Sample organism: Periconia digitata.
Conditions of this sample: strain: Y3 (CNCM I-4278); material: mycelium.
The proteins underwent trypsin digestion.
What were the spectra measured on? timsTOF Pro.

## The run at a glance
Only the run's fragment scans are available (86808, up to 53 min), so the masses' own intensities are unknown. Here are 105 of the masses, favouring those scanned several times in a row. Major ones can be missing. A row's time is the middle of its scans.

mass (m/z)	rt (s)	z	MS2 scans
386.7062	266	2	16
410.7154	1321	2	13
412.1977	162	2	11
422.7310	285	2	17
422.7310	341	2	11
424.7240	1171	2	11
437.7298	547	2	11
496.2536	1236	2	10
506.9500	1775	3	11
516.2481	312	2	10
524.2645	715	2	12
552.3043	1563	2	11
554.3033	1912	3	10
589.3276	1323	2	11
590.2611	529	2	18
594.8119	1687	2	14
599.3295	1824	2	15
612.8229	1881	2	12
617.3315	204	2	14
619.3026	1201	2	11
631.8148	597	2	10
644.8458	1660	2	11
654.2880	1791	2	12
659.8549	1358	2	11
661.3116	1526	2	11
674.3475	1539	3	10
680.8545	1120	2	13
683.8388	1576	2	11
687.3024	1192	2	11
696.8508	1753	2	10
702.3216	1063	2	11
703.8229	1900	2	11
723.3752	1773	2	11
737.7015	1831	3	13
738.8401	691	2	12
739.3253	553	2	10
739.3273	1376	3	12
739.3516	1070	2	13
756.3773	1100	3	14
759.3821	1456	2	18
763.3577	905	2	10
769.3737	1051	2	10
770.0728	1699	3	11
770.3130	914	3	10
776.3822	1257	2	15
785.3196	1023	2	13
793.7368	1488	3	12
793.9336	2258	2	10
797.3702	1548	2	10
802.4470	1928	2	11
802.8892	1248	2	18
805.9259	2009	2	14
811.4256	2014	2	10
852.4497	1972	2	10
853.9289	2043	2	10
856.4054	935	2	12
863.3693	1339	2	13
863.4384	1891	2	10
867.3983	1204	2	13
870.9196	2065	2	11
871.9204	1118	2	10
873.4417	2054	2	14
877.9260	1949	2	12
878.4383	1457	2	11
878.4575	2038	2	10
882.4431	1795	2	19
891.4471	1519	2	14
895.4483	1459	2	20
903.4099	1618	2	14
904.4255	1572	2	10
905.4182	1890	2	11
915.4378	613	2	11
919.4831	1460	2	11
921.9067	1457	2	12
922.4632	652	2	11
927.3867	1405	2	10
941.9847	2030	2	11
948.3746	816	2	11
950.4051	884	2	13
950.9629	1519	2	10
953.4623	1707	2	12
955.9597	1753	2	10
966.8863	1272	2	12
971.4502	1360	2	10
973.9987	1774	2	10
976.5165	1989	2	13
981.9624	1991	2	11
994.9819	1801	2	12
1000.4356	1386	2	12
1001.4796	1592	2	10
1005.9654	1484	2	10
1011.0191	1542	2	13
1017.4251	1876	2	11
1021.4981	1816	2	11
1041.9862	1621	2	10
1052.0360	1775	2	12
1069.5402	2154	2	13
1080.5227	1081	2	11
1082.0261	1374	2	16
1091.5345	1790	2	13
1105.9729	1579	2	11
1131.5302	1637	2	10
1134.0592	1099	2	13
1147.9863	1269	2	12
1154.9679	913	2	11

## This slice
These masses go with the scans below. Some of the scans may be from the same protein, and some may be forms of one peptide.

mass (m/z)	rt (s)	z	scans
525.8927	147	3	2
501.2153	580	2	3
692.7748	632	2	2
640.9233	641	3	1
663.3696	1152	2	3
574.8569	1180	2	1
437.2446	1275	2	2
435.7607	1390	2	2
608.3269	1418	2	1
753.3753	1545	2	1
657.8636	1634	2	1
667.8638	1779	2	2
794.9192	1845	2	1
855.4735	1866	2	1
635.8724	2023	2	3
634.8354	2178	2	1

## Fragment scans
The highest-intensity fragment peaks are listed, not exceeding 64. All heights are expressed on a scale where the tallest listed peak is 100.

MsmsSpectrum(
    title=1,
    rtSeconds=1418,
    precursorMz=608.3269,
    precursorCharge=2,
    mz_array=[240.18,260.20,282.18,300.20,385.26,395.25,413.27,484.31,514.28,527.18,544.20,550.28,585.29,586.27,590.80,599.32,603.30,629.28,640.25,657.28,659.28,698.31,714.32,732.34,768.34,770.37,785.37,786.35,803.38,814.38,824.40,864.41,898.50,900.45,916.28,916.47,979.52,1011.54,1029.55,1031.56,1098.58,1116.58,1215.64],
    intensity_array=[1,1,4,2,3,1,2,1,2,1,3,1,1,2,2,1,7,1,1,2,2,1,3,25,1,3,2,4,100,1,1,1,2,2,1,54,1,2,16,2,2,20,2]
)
Candidate: VSLLAENNDLK
Assignment confidence: 99%
From: Eukaryotic translation initiation factor 2 subunit gamma (PDIGIT_LOCUS14802, A0A9W4XZ79)
Assigned peaks:
  260.20 y2
  603.30 y5
  732.34 y6
  803.38 y7
  916.47 y8
  1029.55 y9
  1116.58 y10
  413.27 b4
  484.31 b5
  585.29 y5-H2O
  785.37 y7-H2O
  786.35 y7-NH3
  1011.54 y9-H2O
  1098.58 y10-H2O
  550.28 y10-NH3++
  282.18 b3-H2O
  824.40 b8-NH3
  599.32 precursor-H2O++

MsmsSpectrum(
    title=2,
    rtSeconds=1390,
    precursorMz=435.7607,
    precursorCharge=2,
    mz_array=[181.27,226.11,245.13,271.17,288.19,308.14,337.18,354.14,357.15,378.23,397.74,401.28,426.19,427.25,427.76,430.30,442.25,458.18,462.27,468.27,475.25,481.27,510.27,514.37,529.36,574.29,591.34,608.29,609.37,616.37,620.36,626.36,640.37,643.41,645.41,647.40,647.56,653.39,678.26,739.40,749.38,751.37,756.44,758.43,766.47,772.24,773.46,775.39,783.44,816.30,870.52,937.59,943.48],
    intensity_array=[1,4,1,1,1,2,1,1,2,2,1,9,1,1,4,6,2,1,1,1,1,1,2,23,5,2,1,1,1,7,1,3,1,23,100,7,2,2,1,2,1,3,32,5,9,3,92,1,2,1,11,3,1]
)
Candidate: PQMIIIR
Assignment confidence: 98%
From: Eukaryotic translation initiation factor 2 subunit gamma (PDIGIT_LOCUS14802, A0A9W4XZ79)
Assigned peaks:
  401.28 y3
  514.37 y4
  645.41 y5
  773.46 y6
  357.15 b3
  271.17 y2-NH3
  756.44 y6-NH3
  427.25 precursor-NH3++
  870.52 precursor

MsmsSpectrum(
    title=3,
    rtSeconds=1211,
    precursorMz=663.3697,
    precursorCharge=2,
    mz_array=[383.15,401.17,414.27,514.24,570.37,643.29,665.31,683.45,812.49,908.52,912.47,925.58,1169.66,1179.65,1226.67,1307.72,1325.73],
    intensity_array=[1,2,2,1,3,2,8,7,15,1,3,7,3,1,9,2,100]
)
Candidate: VGDEIEIRPGIK
Assignment confidence: 99%
From: Eukaryotic translation initiation factor 2 subunit gamma (PDIGIT_LOCUS14802, A0A9W4XZ79)
Assigned peaks:
  414.27 y4
  570.37 y5
  683.45 y6
  812.49 y7
  925.58 y8
  1169.66 y10
  1226.67 y11
  401.17 b4
  514.24 b5
  643.29 b6
  912.47 b8
  1179.65 b11
  383.15 b4-H2O
  1325.73 precursor

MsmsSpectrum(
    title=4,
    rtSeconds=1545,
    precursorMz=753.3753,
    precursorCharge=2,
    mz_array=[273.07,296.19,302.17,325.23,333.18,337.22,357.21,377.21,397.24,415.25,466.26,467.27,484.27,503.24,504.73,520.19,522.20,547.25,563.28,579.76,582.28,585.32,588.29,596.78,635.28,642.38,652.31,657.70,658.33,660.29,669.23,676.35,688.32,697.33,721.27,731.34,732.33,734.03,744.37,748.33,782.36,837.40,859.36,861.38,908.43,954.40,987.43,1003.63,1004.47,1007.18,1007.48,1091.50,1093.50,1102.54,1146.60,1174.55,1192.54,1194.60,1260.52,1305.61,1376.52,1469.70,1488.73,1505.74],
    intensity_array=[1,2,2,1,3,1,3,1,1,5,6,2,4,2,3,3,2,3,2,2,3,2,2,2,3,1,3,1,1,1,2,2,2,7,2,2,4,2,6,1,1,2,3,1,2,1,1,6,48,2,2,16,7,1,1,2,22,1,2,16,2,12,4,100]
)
Candidate: LSLTSPAC(+57.02)TEIGEK
Assignment confidence: 90%
From: Eukaryotic translation initiation factor 2 subunit gamma (PDIGIT_LOCUS14802, A0A9W4XZ79)
Assigned peaks:
  333.18 y3
  676.35 y6
  1004.47 y9
  1091.50 y10
  1192.54 y11
  596.78 y11++
  1305.61 y12
  415.25 b4
  658.33 y6-H2O
  987.43 y9-NH3
  1174.55 y11-H2O
  688.32 y13-NH3++
  296.19 b3-H2O
  397.24 b4-H2O
  484.27 b5-H2O
  744.37 precursor-H2O++
  1505.74 precursor

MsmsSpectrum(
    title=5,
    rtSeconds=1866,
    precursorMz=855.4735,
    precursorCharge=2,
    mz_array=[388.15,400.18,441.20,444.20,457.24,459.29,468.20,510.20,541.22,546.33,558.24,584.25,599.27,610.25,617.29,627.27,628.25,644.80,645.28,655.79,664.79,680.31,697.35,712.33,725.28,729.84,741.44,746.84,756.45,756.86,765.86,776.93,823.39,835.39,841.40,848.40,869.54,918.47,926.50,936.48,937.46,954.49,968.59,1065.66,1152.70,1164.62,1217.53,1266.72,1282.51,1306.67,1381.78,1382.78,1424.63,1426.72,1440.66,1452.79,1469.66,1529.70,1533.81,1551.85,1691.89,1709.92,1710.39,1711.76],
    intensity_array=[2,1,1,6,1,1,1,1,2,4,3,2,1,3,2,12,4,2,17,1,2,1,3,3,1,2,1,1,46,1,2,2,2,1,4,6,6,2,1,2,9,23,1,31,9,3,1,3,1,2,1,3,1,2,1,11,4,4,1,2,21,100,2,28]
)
Candidate: GTVADNSPVIPISAQLK
Assignment confidence: 99%
From: Eukaryotic translation initiation factor 2 subunit gamma (PDIGIT_LOCUS14802, A0A9W4XZ79)
Assigned peaks:
  459.29 y4
  546.33 y5
  756.45 y7
  869.54 y8
  968.59 y9
  1065.66 y10
  1152.70 y11
  1266.72 y12
  1381.78 y13
  1452.79 y14
  1551.85 y15
  444.20 b5
  558.24 b6
  645.28 b7
  841.40 b9
  954.49 b10
  1164.62 b12
  541.22 b6-NH3
  627.27 b7-H2O
  628.25 b7-NH3
  823.39 b9-H2O
  936.48 b10-H2O
  937.46 b10-NH3
  617.29 a7
  400.18 VADN internal

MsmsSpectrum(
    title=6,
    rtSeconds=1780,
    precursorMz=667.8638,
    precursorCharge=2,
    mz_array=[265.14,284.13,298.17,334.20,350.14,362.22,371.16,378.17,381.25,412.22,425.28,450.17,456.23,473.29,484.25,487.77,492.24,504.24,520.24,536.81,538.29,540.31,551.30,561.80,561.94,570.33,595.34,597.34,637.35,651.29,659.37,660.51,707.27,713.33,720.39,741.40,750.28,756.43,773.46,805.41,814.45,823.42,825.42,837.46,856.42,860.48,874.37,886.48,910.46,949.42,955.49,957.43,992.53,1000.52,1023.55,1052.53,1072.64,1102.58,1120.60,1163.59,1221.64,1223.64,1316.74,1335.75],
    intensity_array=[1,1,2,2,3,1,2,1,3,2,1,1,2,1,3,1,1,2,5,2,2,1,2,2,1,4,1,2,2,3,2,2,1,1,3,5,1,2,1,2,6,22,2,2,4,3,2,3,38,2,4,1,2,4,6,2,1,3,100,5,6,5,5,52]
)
Candidate: LTPISPEIISHQ
Assignment confidence: 99%
From: Eukaryotic translation initiation factor 2 subunit gamma (PDIGIT_LOCUS14802, A0A9W4XZ79)
Assigned peaks:
  371.16 y3
  484.25 y4
  597.34 y5
  823.42 y7
  412.22 y7++
  910.46 y8
  1023.55 y9
  1120.60 y10
  1221.64 y11
  425.28 b4
  805.41 y7-H2O
  1102.58 y10-H2O
  720.39 b7-H2O
  659.37 precursor-NH3++
  637.35 PISPEI internal

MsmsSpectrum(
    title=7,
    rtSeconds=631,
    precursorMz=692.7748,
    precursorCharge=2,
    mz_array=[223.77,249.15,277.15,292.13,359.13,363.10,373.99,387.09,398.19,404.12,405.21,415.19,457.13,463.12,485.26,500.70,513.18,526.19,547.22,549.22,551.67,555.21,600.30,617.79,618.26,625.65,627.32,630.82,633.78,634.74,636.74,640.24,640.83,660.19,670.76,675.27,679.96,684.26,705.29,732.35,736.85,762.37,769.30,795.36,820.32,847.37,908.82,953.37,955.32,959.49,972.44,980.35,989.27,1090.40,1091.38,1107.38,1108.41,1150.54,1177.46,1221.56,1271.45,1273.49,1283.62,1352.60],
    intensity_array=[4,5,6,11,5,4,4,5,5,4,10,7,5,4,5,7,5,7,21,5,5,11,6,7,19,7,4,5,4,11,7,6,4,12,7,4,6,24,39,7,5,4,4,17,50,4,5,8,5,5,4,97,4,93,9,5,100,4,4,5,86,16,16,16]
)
Candidate: IYQC(+57.02)DSADC(+57.02)PR
Assignment confidence: 99%
From: Eukaryotic translation initiation factor 2 subunit gamma (PDIGIT_LOCUS14802, A0A9W4XZ79)
Assigned peaks:
  547.22 y4
  618.26 y5
  705.29 y6
  820.32 y7
  980.35 y8
  1108.41 y9
  1271.45 y10
  277.15 b2
  405.21 b3
  953.37 b8
  1090.40 y9-H2O
  1091.38 y9-NH3
  684.26 precursor-NH3++
  292.13 YQ internal
  363.10 C(+57.02)DS internal

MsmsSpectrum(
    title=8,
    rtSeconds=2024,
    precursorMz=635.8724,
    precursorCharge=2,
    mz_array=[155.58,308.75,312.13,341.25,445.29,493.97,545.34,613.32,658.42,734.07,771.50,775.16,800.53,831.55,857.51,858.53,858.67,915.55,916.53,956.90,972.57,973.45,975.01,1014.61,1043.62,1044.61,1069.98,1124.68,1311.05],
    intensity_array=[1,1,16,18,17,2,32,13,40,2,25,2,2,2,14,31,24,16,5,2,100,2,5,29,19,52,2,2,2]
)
Candidate: GGIAGGSILTGVLR
Assignment confidence: 99%
From: Eukaryotic translation initiation factor 2 subunit gamma (PDIGIT_LOCUS14802, A0A9W4XZ79)
Assigned peaks:
  545.34 y5
  658.42 y6
  771.50 y7
  858.53 y8
  915.55 y9
  972.57 y10
  1043.62 y11
  613.32 b8

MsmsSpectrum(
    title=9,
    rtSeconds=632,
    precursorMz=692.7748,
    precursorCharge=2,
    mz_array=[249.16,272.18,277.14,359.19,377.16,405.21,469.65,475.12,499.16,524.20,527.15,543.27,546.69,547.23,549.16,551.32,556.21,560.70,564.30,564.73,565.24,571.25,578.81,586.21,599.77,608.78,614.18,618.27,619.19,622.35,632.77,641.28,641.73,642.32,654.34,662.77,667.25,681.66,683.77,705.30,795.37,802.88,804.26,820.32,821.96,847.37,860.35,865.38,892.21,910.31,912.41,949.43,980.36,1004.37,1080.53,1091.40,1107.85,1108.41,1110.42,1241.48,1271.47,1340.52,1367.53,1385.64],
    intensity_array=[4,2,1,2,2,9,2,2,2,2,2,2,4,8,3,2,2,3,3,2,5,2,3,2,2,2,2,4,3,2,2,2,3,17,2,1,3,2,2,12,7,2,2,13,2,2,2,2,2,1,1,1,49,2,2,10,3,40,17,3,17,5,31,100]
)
Same precursor as scan 7 and at about the same time. The peaks in common include that scan's b3, y4, y5, y6, y7, y8, y9 and y10.
Candidate: IYQC(+57.02)DSADC(+57.02)PR
Assignment confidence: 99%
From: Eukaryotic translation initiation factor 2 subunit gamma (PDIGIT_LOCUS14802, A0A9W4XZ79)
Assigned peaks:
  272.18 y2
  547.23 y4
  618.27 y5
  705.30 y6
  820.32 y7
  980.36 y8
  1108.41 y9
  1271.47 y10
  405.21 b3
  565.24 b4
  1091.40 y9-NH3
  249.16 a2
  683.77 precursor-H2O++

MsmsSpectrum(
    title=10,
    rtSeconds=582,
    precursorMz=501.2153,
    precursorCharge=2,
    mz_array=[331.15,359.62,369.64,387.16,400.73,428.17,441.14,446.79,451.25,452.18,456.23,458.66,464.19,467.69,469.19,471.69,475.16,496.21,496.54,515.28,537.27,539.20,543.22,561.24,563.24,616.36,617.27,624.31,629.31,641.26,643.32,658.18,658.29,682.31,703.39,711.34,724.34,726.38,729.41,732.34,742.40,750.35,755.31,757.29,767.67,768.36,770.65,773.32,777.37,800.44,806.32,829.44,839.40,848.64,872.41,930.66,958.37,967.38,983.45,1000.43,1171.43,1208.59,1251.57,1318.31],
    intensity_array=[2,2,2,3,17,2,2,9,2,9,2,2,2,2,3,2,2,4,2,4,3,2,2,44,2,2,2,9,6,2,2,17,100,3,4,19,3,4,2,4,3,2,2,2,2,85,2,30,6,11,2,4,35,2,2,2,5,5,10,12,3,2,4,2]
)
Candidate: EVDPPC(+57.02)ER
Assignment confidence: 99%
From: Eukaryotic translation initiation factor 2 subunit gamma (PDIGIT_LOCUS14802, A0A9W4XZ79)
Assigned peaks:
  464.19 y3
  561.24 y4
  658.29 y5
  773.32 y6
  387.16 y6++
  543.22 y4-H2O
  641.26 y5-NH3
  755.31 y6-H2O
Likely interfering peptide: YAGSSTNFR, 2+, precursor 501.73. Ions: y5 624.31, y6 711.34, y7 768.36, y8 839.40

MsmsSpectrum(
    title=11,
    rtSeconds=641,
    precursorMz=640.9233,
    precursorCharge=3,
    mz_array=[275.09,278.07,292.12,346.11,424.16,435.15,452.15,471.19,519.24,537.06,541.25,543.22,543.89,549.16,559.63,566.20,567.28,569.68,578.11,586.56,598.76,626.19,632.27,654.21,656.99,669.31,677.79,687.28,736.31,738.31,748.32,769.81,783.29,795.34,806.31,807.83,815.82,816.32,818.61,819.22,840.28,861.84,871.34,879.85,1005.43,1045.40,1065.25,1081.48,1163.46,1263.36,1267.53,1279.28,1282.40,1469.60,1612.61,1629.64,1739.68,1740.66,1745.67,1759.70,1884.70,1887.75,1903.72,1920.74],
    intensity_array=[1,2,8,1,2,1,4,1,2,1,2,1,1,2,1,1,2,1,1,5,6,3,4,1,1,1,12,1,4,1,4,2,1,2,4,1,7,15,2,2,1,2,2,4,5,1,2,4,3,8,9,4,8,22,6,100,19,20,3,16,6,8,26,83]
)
Candidate: YQC(+57.02)DSADC(+57.02)PRPTC(+57.02)YK
Assignment confidence: 99%
From: Eukaryotic translation initiation factor 2 subunit gamma (PDIGIT_LOCUS14802, A0A9W4XZ79)
Assigned peaks:
  1081.48 y8
  541.25 y8++
  598.76 y9++
  1267.53 y10
  677.79 y11++
  1469.60 y12
  1629.64 y13
  543.89 y13+++
  452.15 b3
  654.21 b5
  840.28 b7
  806.31 b13++
  1612.61 y13-NH3
  1739.68 y14-H2O
  1740.66 y14-NH3
  424.16 a3

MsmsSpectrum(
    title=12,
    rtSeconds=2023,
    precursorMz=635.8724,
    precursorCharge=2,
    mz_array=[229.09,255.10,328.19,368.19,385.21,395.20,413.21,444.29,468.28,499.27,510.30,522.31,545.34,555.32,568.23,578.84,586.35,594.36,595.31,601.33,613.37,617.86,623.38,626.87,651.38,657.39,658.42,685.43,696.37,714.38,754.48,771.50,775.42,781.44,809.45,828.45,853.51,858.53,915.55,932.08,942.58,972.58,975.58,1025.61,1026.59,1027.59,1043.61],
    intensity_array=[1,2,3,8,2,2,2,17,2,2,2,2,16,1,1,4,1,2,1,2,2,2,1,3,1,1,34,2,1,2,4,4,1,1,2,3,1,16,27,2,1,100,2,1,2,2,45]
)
Same precursor as scan 8 and at about the same time. Recurring here: scan 8's y5, y6, y7, y8, y9, y10 and y11.
Candidate: GGIAGGSILTGVLR
Assignment confidence: 99%
From: Eukaryotic translation initiation factor 2 subunit gamma (PDIGIT_LOCUS14802, A0A9W4XZ79)
Assigned peaks:
  444.29 y4
  545.34 y5
  658.42 y6
  771.50 y7
  858.53 y8
  915.55 y9
  972.58 y10
  1043.61 y11
  522.31 y11++
  413.21 b6
  754.48 y7-NH3
  1025.61 y11-H2O
  1026.59 y11-NH3
  395.20 b6-H2O
  595.31 b8-H2O
  809.45 b10-H2O
  626.87 precursor-H2O++
  1027.59 y11-NH3 isotope

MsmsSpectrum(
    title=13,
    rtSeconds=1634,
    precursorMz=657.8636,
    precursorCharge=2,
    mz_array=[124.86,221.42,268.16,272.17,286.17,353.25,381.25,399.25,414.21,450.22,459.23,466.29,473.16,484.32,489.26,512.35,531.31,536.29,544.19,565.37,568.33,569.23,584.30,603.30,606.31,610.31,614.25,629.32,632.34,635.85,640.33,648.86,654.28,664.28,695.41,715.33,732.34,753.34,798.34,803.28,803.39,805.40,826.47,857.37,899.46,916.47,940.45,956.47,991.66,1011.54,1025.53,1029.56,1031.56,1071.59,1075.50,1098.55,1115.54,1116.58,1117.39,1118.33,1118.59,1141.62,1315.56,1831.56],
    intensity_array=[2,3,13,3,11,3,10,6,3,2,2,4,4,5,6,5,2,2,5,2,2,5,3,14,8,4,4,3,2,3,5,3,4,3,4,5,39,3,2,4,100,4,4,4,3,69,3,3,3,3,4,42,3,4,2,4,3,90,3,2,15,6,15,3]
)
Compared with scan 1, this peptide measures about 99.07 Da heavier. The peaks in common include that scan's y5, y6, y7, y8, y9 and y10. Moved by the same mass: scan 1's b4 to 512.35 (b5 here).
Candidate: VVSLLAENNDLK
Assignment confidence: 99%
From: Eukaryotic translation initiation factor 2 subunit gamma (PDIGIT_LOCUS14802, A0A9W4XZ79)
Assigned peaks:
  489.26 y4
  603.30 y5
  732.34 y6
  803.39 y7
  916.47 y8
  1029.56 y9
  1116.58 y10
  286.17 b3
  399.25 b4
  512.35 b5
  826.47 b8
  715.33 y6-NH3
  899.46 y8-NH3
  450.22 y8-NH3++
  1011.54 y9-H2O
  1098.55 y10-H2O
  381.25 b4-H2O
  565.37 b6-H2O
  648.86 precursor-H2O++
  473.16 ENND internal

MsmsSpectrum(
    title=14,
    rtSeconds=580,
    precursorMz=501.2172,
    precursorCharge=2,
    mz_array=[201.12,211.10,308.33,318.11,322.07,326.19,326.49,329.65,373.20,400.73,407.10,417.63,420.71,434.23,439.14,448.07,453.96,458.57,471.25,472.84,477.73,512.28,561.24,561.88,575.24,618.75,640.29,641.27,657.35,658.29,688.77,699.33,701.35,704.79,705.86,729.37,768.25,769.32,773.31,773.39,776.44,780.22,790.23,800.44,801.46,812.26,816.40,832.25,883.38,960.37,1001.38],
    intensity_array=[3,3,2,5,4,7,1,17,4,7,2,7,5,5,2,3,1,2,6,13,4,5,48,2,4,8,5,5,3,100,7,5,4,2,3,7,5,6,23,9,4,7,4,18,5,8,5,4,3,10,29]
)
The same precursor as scan 10 and at about the same time. Shared peaks include that scan's y4, y5 and y6.
Candidate: EVDPPC(+57.02)ER
Assignment confidence: 90%
From: Eukaryotic translation initiation factor 2 subunit gamma (PDIGIT_LOCUS14802, A0A9W4XZ79)
Assigned peaks:
  561.24 y4
  658.29 y5
  329.65 y5++
  773.31 y6
  640.29 y5-H2O
  641.27 y5-NH3
  211.10 b2-H2O
  201.12 a2

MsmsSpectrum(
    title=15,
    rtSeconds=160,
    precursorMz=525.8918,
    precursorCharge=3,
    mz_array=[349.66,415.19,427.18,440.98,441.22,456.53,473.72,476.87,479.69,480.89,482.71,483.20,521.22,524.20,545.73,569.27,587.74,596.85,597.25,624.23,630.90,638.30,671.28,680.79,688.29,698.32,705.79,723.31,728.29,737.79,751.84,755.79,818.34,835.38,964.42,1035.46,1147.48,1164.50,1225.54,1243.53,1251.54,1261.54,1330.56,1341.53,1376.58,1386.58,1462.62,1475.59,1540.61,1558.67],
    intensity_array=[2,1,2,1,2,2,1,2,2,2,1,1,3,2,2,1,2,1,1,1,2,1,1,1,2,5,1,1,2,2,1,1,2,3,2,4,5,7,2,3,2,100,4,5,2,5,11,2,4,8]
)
Candidate: (+42.01)-ASNPEAEHEQEHR
Assignment confidence: 99%
From: Eukaryotic translation initiation factor 2 subunit gamma (PDIGIT_LOCUS14802, A0A9W4XZ79)
Assigned peaks:
  441.22 y3
  569.27 y4
  698.32 y5
  349.66 y5++
  835.38 y6
  964.42 y7
  482.71 y7++
  1035.46 y8
  1164.50 y9
  1261.54 y10
  688.29 y11++
  1462.62 y12
  818.34 y6-NH3
  1147.48 y9-NH3
  1243.53 y10-H2O
  723.31 y12-NH3++
  524.20 b5-NH3
  624.23 b11-NH3++
  427.18 PEAE internal

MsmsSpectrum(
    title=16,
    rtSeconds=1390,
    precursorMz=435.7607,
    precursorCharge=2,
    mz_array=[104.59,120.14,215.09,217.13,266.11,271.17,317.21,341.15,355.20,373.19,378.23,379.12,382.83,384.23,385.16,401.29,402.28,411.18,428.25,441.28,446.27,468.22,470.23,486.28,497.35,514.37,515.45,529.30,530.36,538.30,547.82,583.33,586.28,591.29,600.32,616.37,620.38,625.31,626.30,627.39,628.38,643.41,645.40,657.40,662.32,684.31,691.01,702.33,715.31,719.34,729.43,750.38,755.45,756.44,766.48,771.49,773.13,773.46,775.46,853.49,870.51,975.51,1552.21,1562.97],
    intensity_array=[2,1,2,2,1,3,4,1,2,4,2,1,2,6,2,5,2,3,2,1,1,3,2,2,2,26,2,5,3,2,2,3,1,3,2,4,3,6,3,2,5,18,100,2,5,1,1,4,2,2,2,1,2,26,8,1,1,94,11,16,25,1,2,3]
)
Same precursor as scan 2 and at about the same time. Recurring here: scan 2's y3, y4, y5 and y6.
Candidate: PQMIIIR
Assignment confidence: 99%
From: Eukaryotic translation initiation factor 2 subunit gamma (PDIGIT_LOCUS14802, A0A9W4XZ79)
Assigned peaks:
  401.29 y3
  514.37 y4
  645.40 y5
  773.46 y6
  470.23 b4
  583.33 b5
  271.17 y2-NH3
  497.35 y4-NH3
  628.38 y5-NH3
  756.44 y6-NH3
  870.51 precursor

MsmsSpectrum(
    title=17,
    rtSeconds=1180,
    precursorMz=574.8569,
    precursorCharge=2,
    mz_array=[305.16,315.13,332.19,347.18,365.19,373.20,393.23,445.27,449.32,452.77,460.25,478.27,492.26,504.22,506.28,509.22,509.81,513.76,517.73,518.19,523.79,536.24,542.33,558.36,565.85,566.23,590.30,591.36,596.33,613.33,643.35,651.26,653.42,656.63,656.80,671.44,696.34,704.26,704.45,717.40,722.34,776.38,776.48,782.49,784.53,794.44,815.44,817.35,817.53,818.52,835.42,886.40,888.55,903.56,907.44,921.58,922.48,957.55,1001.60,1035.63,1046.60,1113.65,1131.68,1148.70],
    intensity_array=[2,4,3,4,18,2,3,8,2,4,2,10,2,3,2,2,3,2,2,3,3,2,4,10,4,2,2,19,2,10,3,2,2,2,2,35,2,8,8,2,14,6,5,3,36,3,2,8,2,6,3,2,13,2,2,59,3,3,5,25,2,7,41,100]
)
Candidate: LNHIIILANK
Assignment confidence: 99%
From: Eukaryotic translation initiation factor 2 subunit gamma (PDIGIT_LOCUS14802, A0A9W4XZ79)
Assigned peaks:
  332.19 y3
  445.27 y4
  558.36 y5
  671.44 y6
  784.53 y7
  921.58 y8
  1035.63 y9
  365.19 b3
  478.27 b4
  591.36 b5
  704.45 b6
  817.53 b7
  888.55 b8
  452.77 y8-NH3++
  509.81 y9-NH3++
  347.18 b3-H2O
  565.85 precursor-H2O++
  1148.70 precursor

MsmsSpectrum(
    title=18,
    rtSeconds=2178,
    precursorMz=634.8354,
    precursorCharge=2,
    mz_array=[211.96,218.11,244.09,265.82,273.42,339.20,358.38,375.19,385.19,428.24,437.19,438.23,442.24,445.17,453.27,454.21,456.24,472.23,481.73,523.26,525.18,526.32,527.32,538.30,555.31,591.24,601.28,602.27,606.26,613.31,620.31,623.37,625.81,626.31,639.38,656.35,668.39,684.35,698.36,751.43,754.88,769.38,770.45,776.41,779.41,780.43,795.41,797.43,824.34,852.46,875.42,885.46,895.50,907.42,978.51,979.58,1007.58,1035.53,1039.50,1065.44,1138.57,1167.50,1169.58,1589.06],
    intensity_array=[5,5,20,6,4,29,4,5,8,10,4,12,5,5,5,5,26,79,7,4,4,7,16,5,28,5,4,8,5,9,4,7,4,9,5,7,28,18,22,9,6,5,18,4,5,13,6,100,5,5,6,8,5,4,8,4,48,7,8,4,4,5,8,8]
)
Candidate: IVAGDVLEPLQD
Assignment confidence: 99%
From: Eukaryotic translation initiation factor 2 subunit gamma (PDIGIT_LOCUS14802, A0A9W4XZ79)
Assigned peaks:
  375.19 y3
  472.23 y4
  601.28 y5
  456.24 b5
  555.31 b6
  668.39 b7
  797.43 b8
  1007.58 b10
  244.09 y2-H2O
  1039.50 y10-NH3
  1138.57 y11-NH3
  438.23 b5-H2O
  779.41 b8-H2O
  527.32 a6
  979.58 a10
  339.20 PLQ internal
  453.27 LEPL internal

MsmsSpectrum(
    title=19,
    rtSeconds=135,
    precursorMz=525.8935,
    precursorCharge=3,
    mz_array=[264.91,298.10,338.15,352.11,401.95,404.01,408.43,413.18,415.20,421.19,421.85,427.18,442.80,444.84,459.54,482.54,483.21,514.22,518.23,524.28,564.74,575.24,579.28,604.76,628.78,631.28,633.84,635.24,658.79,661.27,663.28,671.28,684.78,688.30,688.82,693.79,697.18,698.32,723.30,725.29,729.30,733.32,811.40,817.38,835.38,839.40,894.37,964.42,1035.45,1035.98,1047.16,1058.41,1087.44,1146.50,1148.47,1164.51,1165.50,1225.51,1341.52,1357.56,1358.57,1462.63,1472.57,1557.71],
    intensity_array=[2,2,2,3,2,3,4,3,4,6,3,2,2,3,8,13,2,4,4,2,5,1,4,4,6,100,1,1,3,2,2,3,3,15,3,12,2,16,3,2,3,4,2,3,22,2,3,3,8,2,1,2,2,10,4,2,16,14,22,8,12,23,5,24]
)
The same precursor as scan 15 and at about the same time. Recurring here: scan 15's y5, y6, y7, y8, y9, y11++ and y12.
Candidate: (+42.01)-ASNPEAEHEQEHR
Assignment confidence: 99%
From: Eukaryotic translation initiation factor 2 subunit gamma (PDIGIT_LOCUS14802, A0A9W4XZ79)
Assigned peaks:
  698.32 y5
  835.38 y6
  964.42 y7
  1035.45 y8
  1164.51 y9
  631.28 y10++
  421.19 y10+++
  688.30 y11++
  1462.63 y12
  1358.57 y11-NH3
  298.10 b3-NH3
  338.15 AEH internal
  427.18 PEAE internal

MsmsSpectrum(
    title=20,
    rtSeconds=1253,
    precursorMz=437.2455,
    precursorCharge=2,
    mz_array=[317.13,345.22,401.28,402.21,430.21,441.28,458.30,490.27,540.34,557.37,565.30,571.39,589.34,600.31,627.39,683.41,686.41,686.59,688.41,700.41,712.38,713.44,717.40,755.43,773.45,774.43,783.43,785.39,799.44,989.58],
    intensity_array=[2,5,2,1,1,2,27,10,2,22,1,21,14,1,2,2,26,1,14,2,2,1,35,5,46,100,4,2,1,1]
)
Candidate: VGC(+57.02)VLGLR
Assignment confidence: 99%
From: Eukaryotic translation initiation factor 2 subunit gamma (PDIGIT_LOCUS14802, A0A9W4XZ79)
Assigned peaks:
  345.22 y3
  458.30 y4
  557.37 y5
  717.40 y6
  774.43 y7
  317.13 b3
  441.28 y4-NH3
  540.34 y5-NH3
  430.21 GC(+57.02)VL internal

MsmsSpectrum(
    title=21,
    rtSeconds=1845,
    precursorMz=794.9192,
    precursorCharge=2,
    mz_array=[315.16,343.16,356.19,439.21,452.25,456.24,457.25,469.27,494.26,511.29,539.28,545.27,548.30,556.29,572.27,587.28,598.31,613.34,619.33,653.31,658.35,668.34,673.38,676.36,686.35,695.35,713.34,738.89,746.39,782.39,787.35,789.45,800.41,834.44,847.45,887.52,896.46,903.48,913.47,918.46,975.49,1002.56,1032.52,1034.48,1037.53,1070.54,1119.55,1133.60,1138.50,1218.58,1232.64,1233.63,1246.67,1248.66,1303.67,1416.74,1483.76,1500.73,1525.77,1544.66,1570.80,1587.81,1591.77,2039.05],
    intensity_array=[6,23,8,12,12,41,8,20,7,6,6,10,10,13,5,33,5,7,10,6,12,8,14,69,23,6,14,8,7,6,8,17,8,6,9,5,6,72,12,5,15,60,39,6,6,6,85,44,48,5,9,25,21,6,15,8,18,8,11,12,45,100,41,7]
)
Candidate: NEVLMVNIGAATTGAK
Assignment confidence: 99%
From: Eukaryotic translation initiation factor 2 subunit gamma (PDIGIT_LOCUS14802, A0A9W4XZ79)
Assigned peaks:
  548.30 y6
  619.33 y7
  676.36 y8
  789.45 y9
  903.48 y10
  452.25 y10++
  1002.56 y11
  1133.60 y12
  1246.67 y13
  673.38 y14++
  343.16 b3
  456.24 b4
  587.28 b5
  686.35 b6
  800.41 b7
  913.47 b8
  658.35 y8-H2O
  439.21 b4-NH3
  668.34 b6-H2O
  782.39 b7-H2O
  896.46 b8-NH3
  315.16 a3
Likely interfering peptide: GNLALSGGATDILEEK, 2+, precursor 794.41. Ions: b4 356.19, b5 469.27, y6 746.39, y9 975.49, y10 1032.52, b12 1070.54, y11 1119.55, y12 1232.64, y13 1303.67, y14 1416.74

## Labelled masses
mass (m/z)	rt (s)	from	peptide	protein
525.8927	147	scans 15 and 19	(+42.01)-ASNPEAEHEQEHR	Eukaryotic translation initiation factor 2 subunit gamma (A0A9W4XZ79)
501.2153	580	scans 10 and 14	EVDPPC(+57.02)ER	Eukaryotic translation initiation factor 2 subunit gamma (A0A9W4XZ79)
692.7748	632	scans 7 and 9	IYQC(+57.02)DSADC(+57.02)PR	Eukaryotic translation initiation factor 2 subunit gamma (A0A9W4XZ79)
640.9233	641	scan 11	YQC(+57.02)DSADC(+57.02)PRPTC(+57.02)YK	Eukaryotic translation initiation factor 2 subunit gamma (A0A9W4XZ79)
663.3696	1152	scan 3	VGDEIEIRPGIK	Eukaryotic translation initiation factor 2 subunit gamma (A0A9W4XZ79)
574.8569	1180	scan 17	LNHIIILANK	Eukaryotic translation initiation factor 2 subunit gamma (A0A9W4XZ79)
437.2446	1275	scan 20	VGC(+57.02)VLGLR	Eukaryotic translation initiation factor 2 subunit gamma (A0A9W4XZ79)
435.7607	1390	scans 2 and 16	PQMIIIR	Eukaryotic translation initiation factor 2 subunit gamma (A0A9W4XZ79)
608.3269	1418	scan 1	VSLLAENNDLK	Eukaryotic translation initiation factor 2 subunit gamma (A0A9W4XZ79)
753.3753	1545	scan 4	LSLTSPAC(+57.02)TEIGEK	Eukaryotic translation initiation factor 2 subunit gamma (A0A9W4XZ79)
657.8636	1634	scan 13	VVSLLAENNDLK	Eukaryotic translation initiation factor 2 subunit gamma (A0A9W4XZ79)
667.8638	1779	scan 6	LTPISPEIISHQ	Eukaryotic translation initiation factor 2 subunit gamma (A0A9W4XZ79)
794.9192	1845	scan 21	NEVLMVNIGAATTGAK	Eukaryotic translation initiation factor 2 subunit gamma (A0A9W4XZ79)
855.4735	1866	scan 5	GTVADNSPVIPISAQLK	Eukaryotic translation initiation factor 2 subunit gamma (A0A9W4XZ79)
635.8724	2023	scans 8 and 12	GGIAGGSILTGVLR	Eukaryotic translation initiation factor 2 subunit gamma (A0A9W4XZ79)
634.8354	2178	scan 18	IVAGDVLEPLQD	Eukaryotic translation initiation factor 2 subunit gamma (A0A9W4XZ79)

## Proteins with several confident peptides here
- Scans 1, 2, 3, 4, 5, 6, 7, 8, 9, 10, 11, 12, 13, 14, 15, 16, 17, 18, 19, 20 and 21: 16 peptides of Eukaryotic translation initiation factor 2 subunit gamma (PDIGIT_LOCUS14802, A0A9W4XZ79). These scans cover residues 2-14, 62-73, 122-137, 144-151, 216-225, 247-263, 287-293, 309-334, 351-362, 387-394, 433-448, 459-472 and 491-502 of its 502 residues.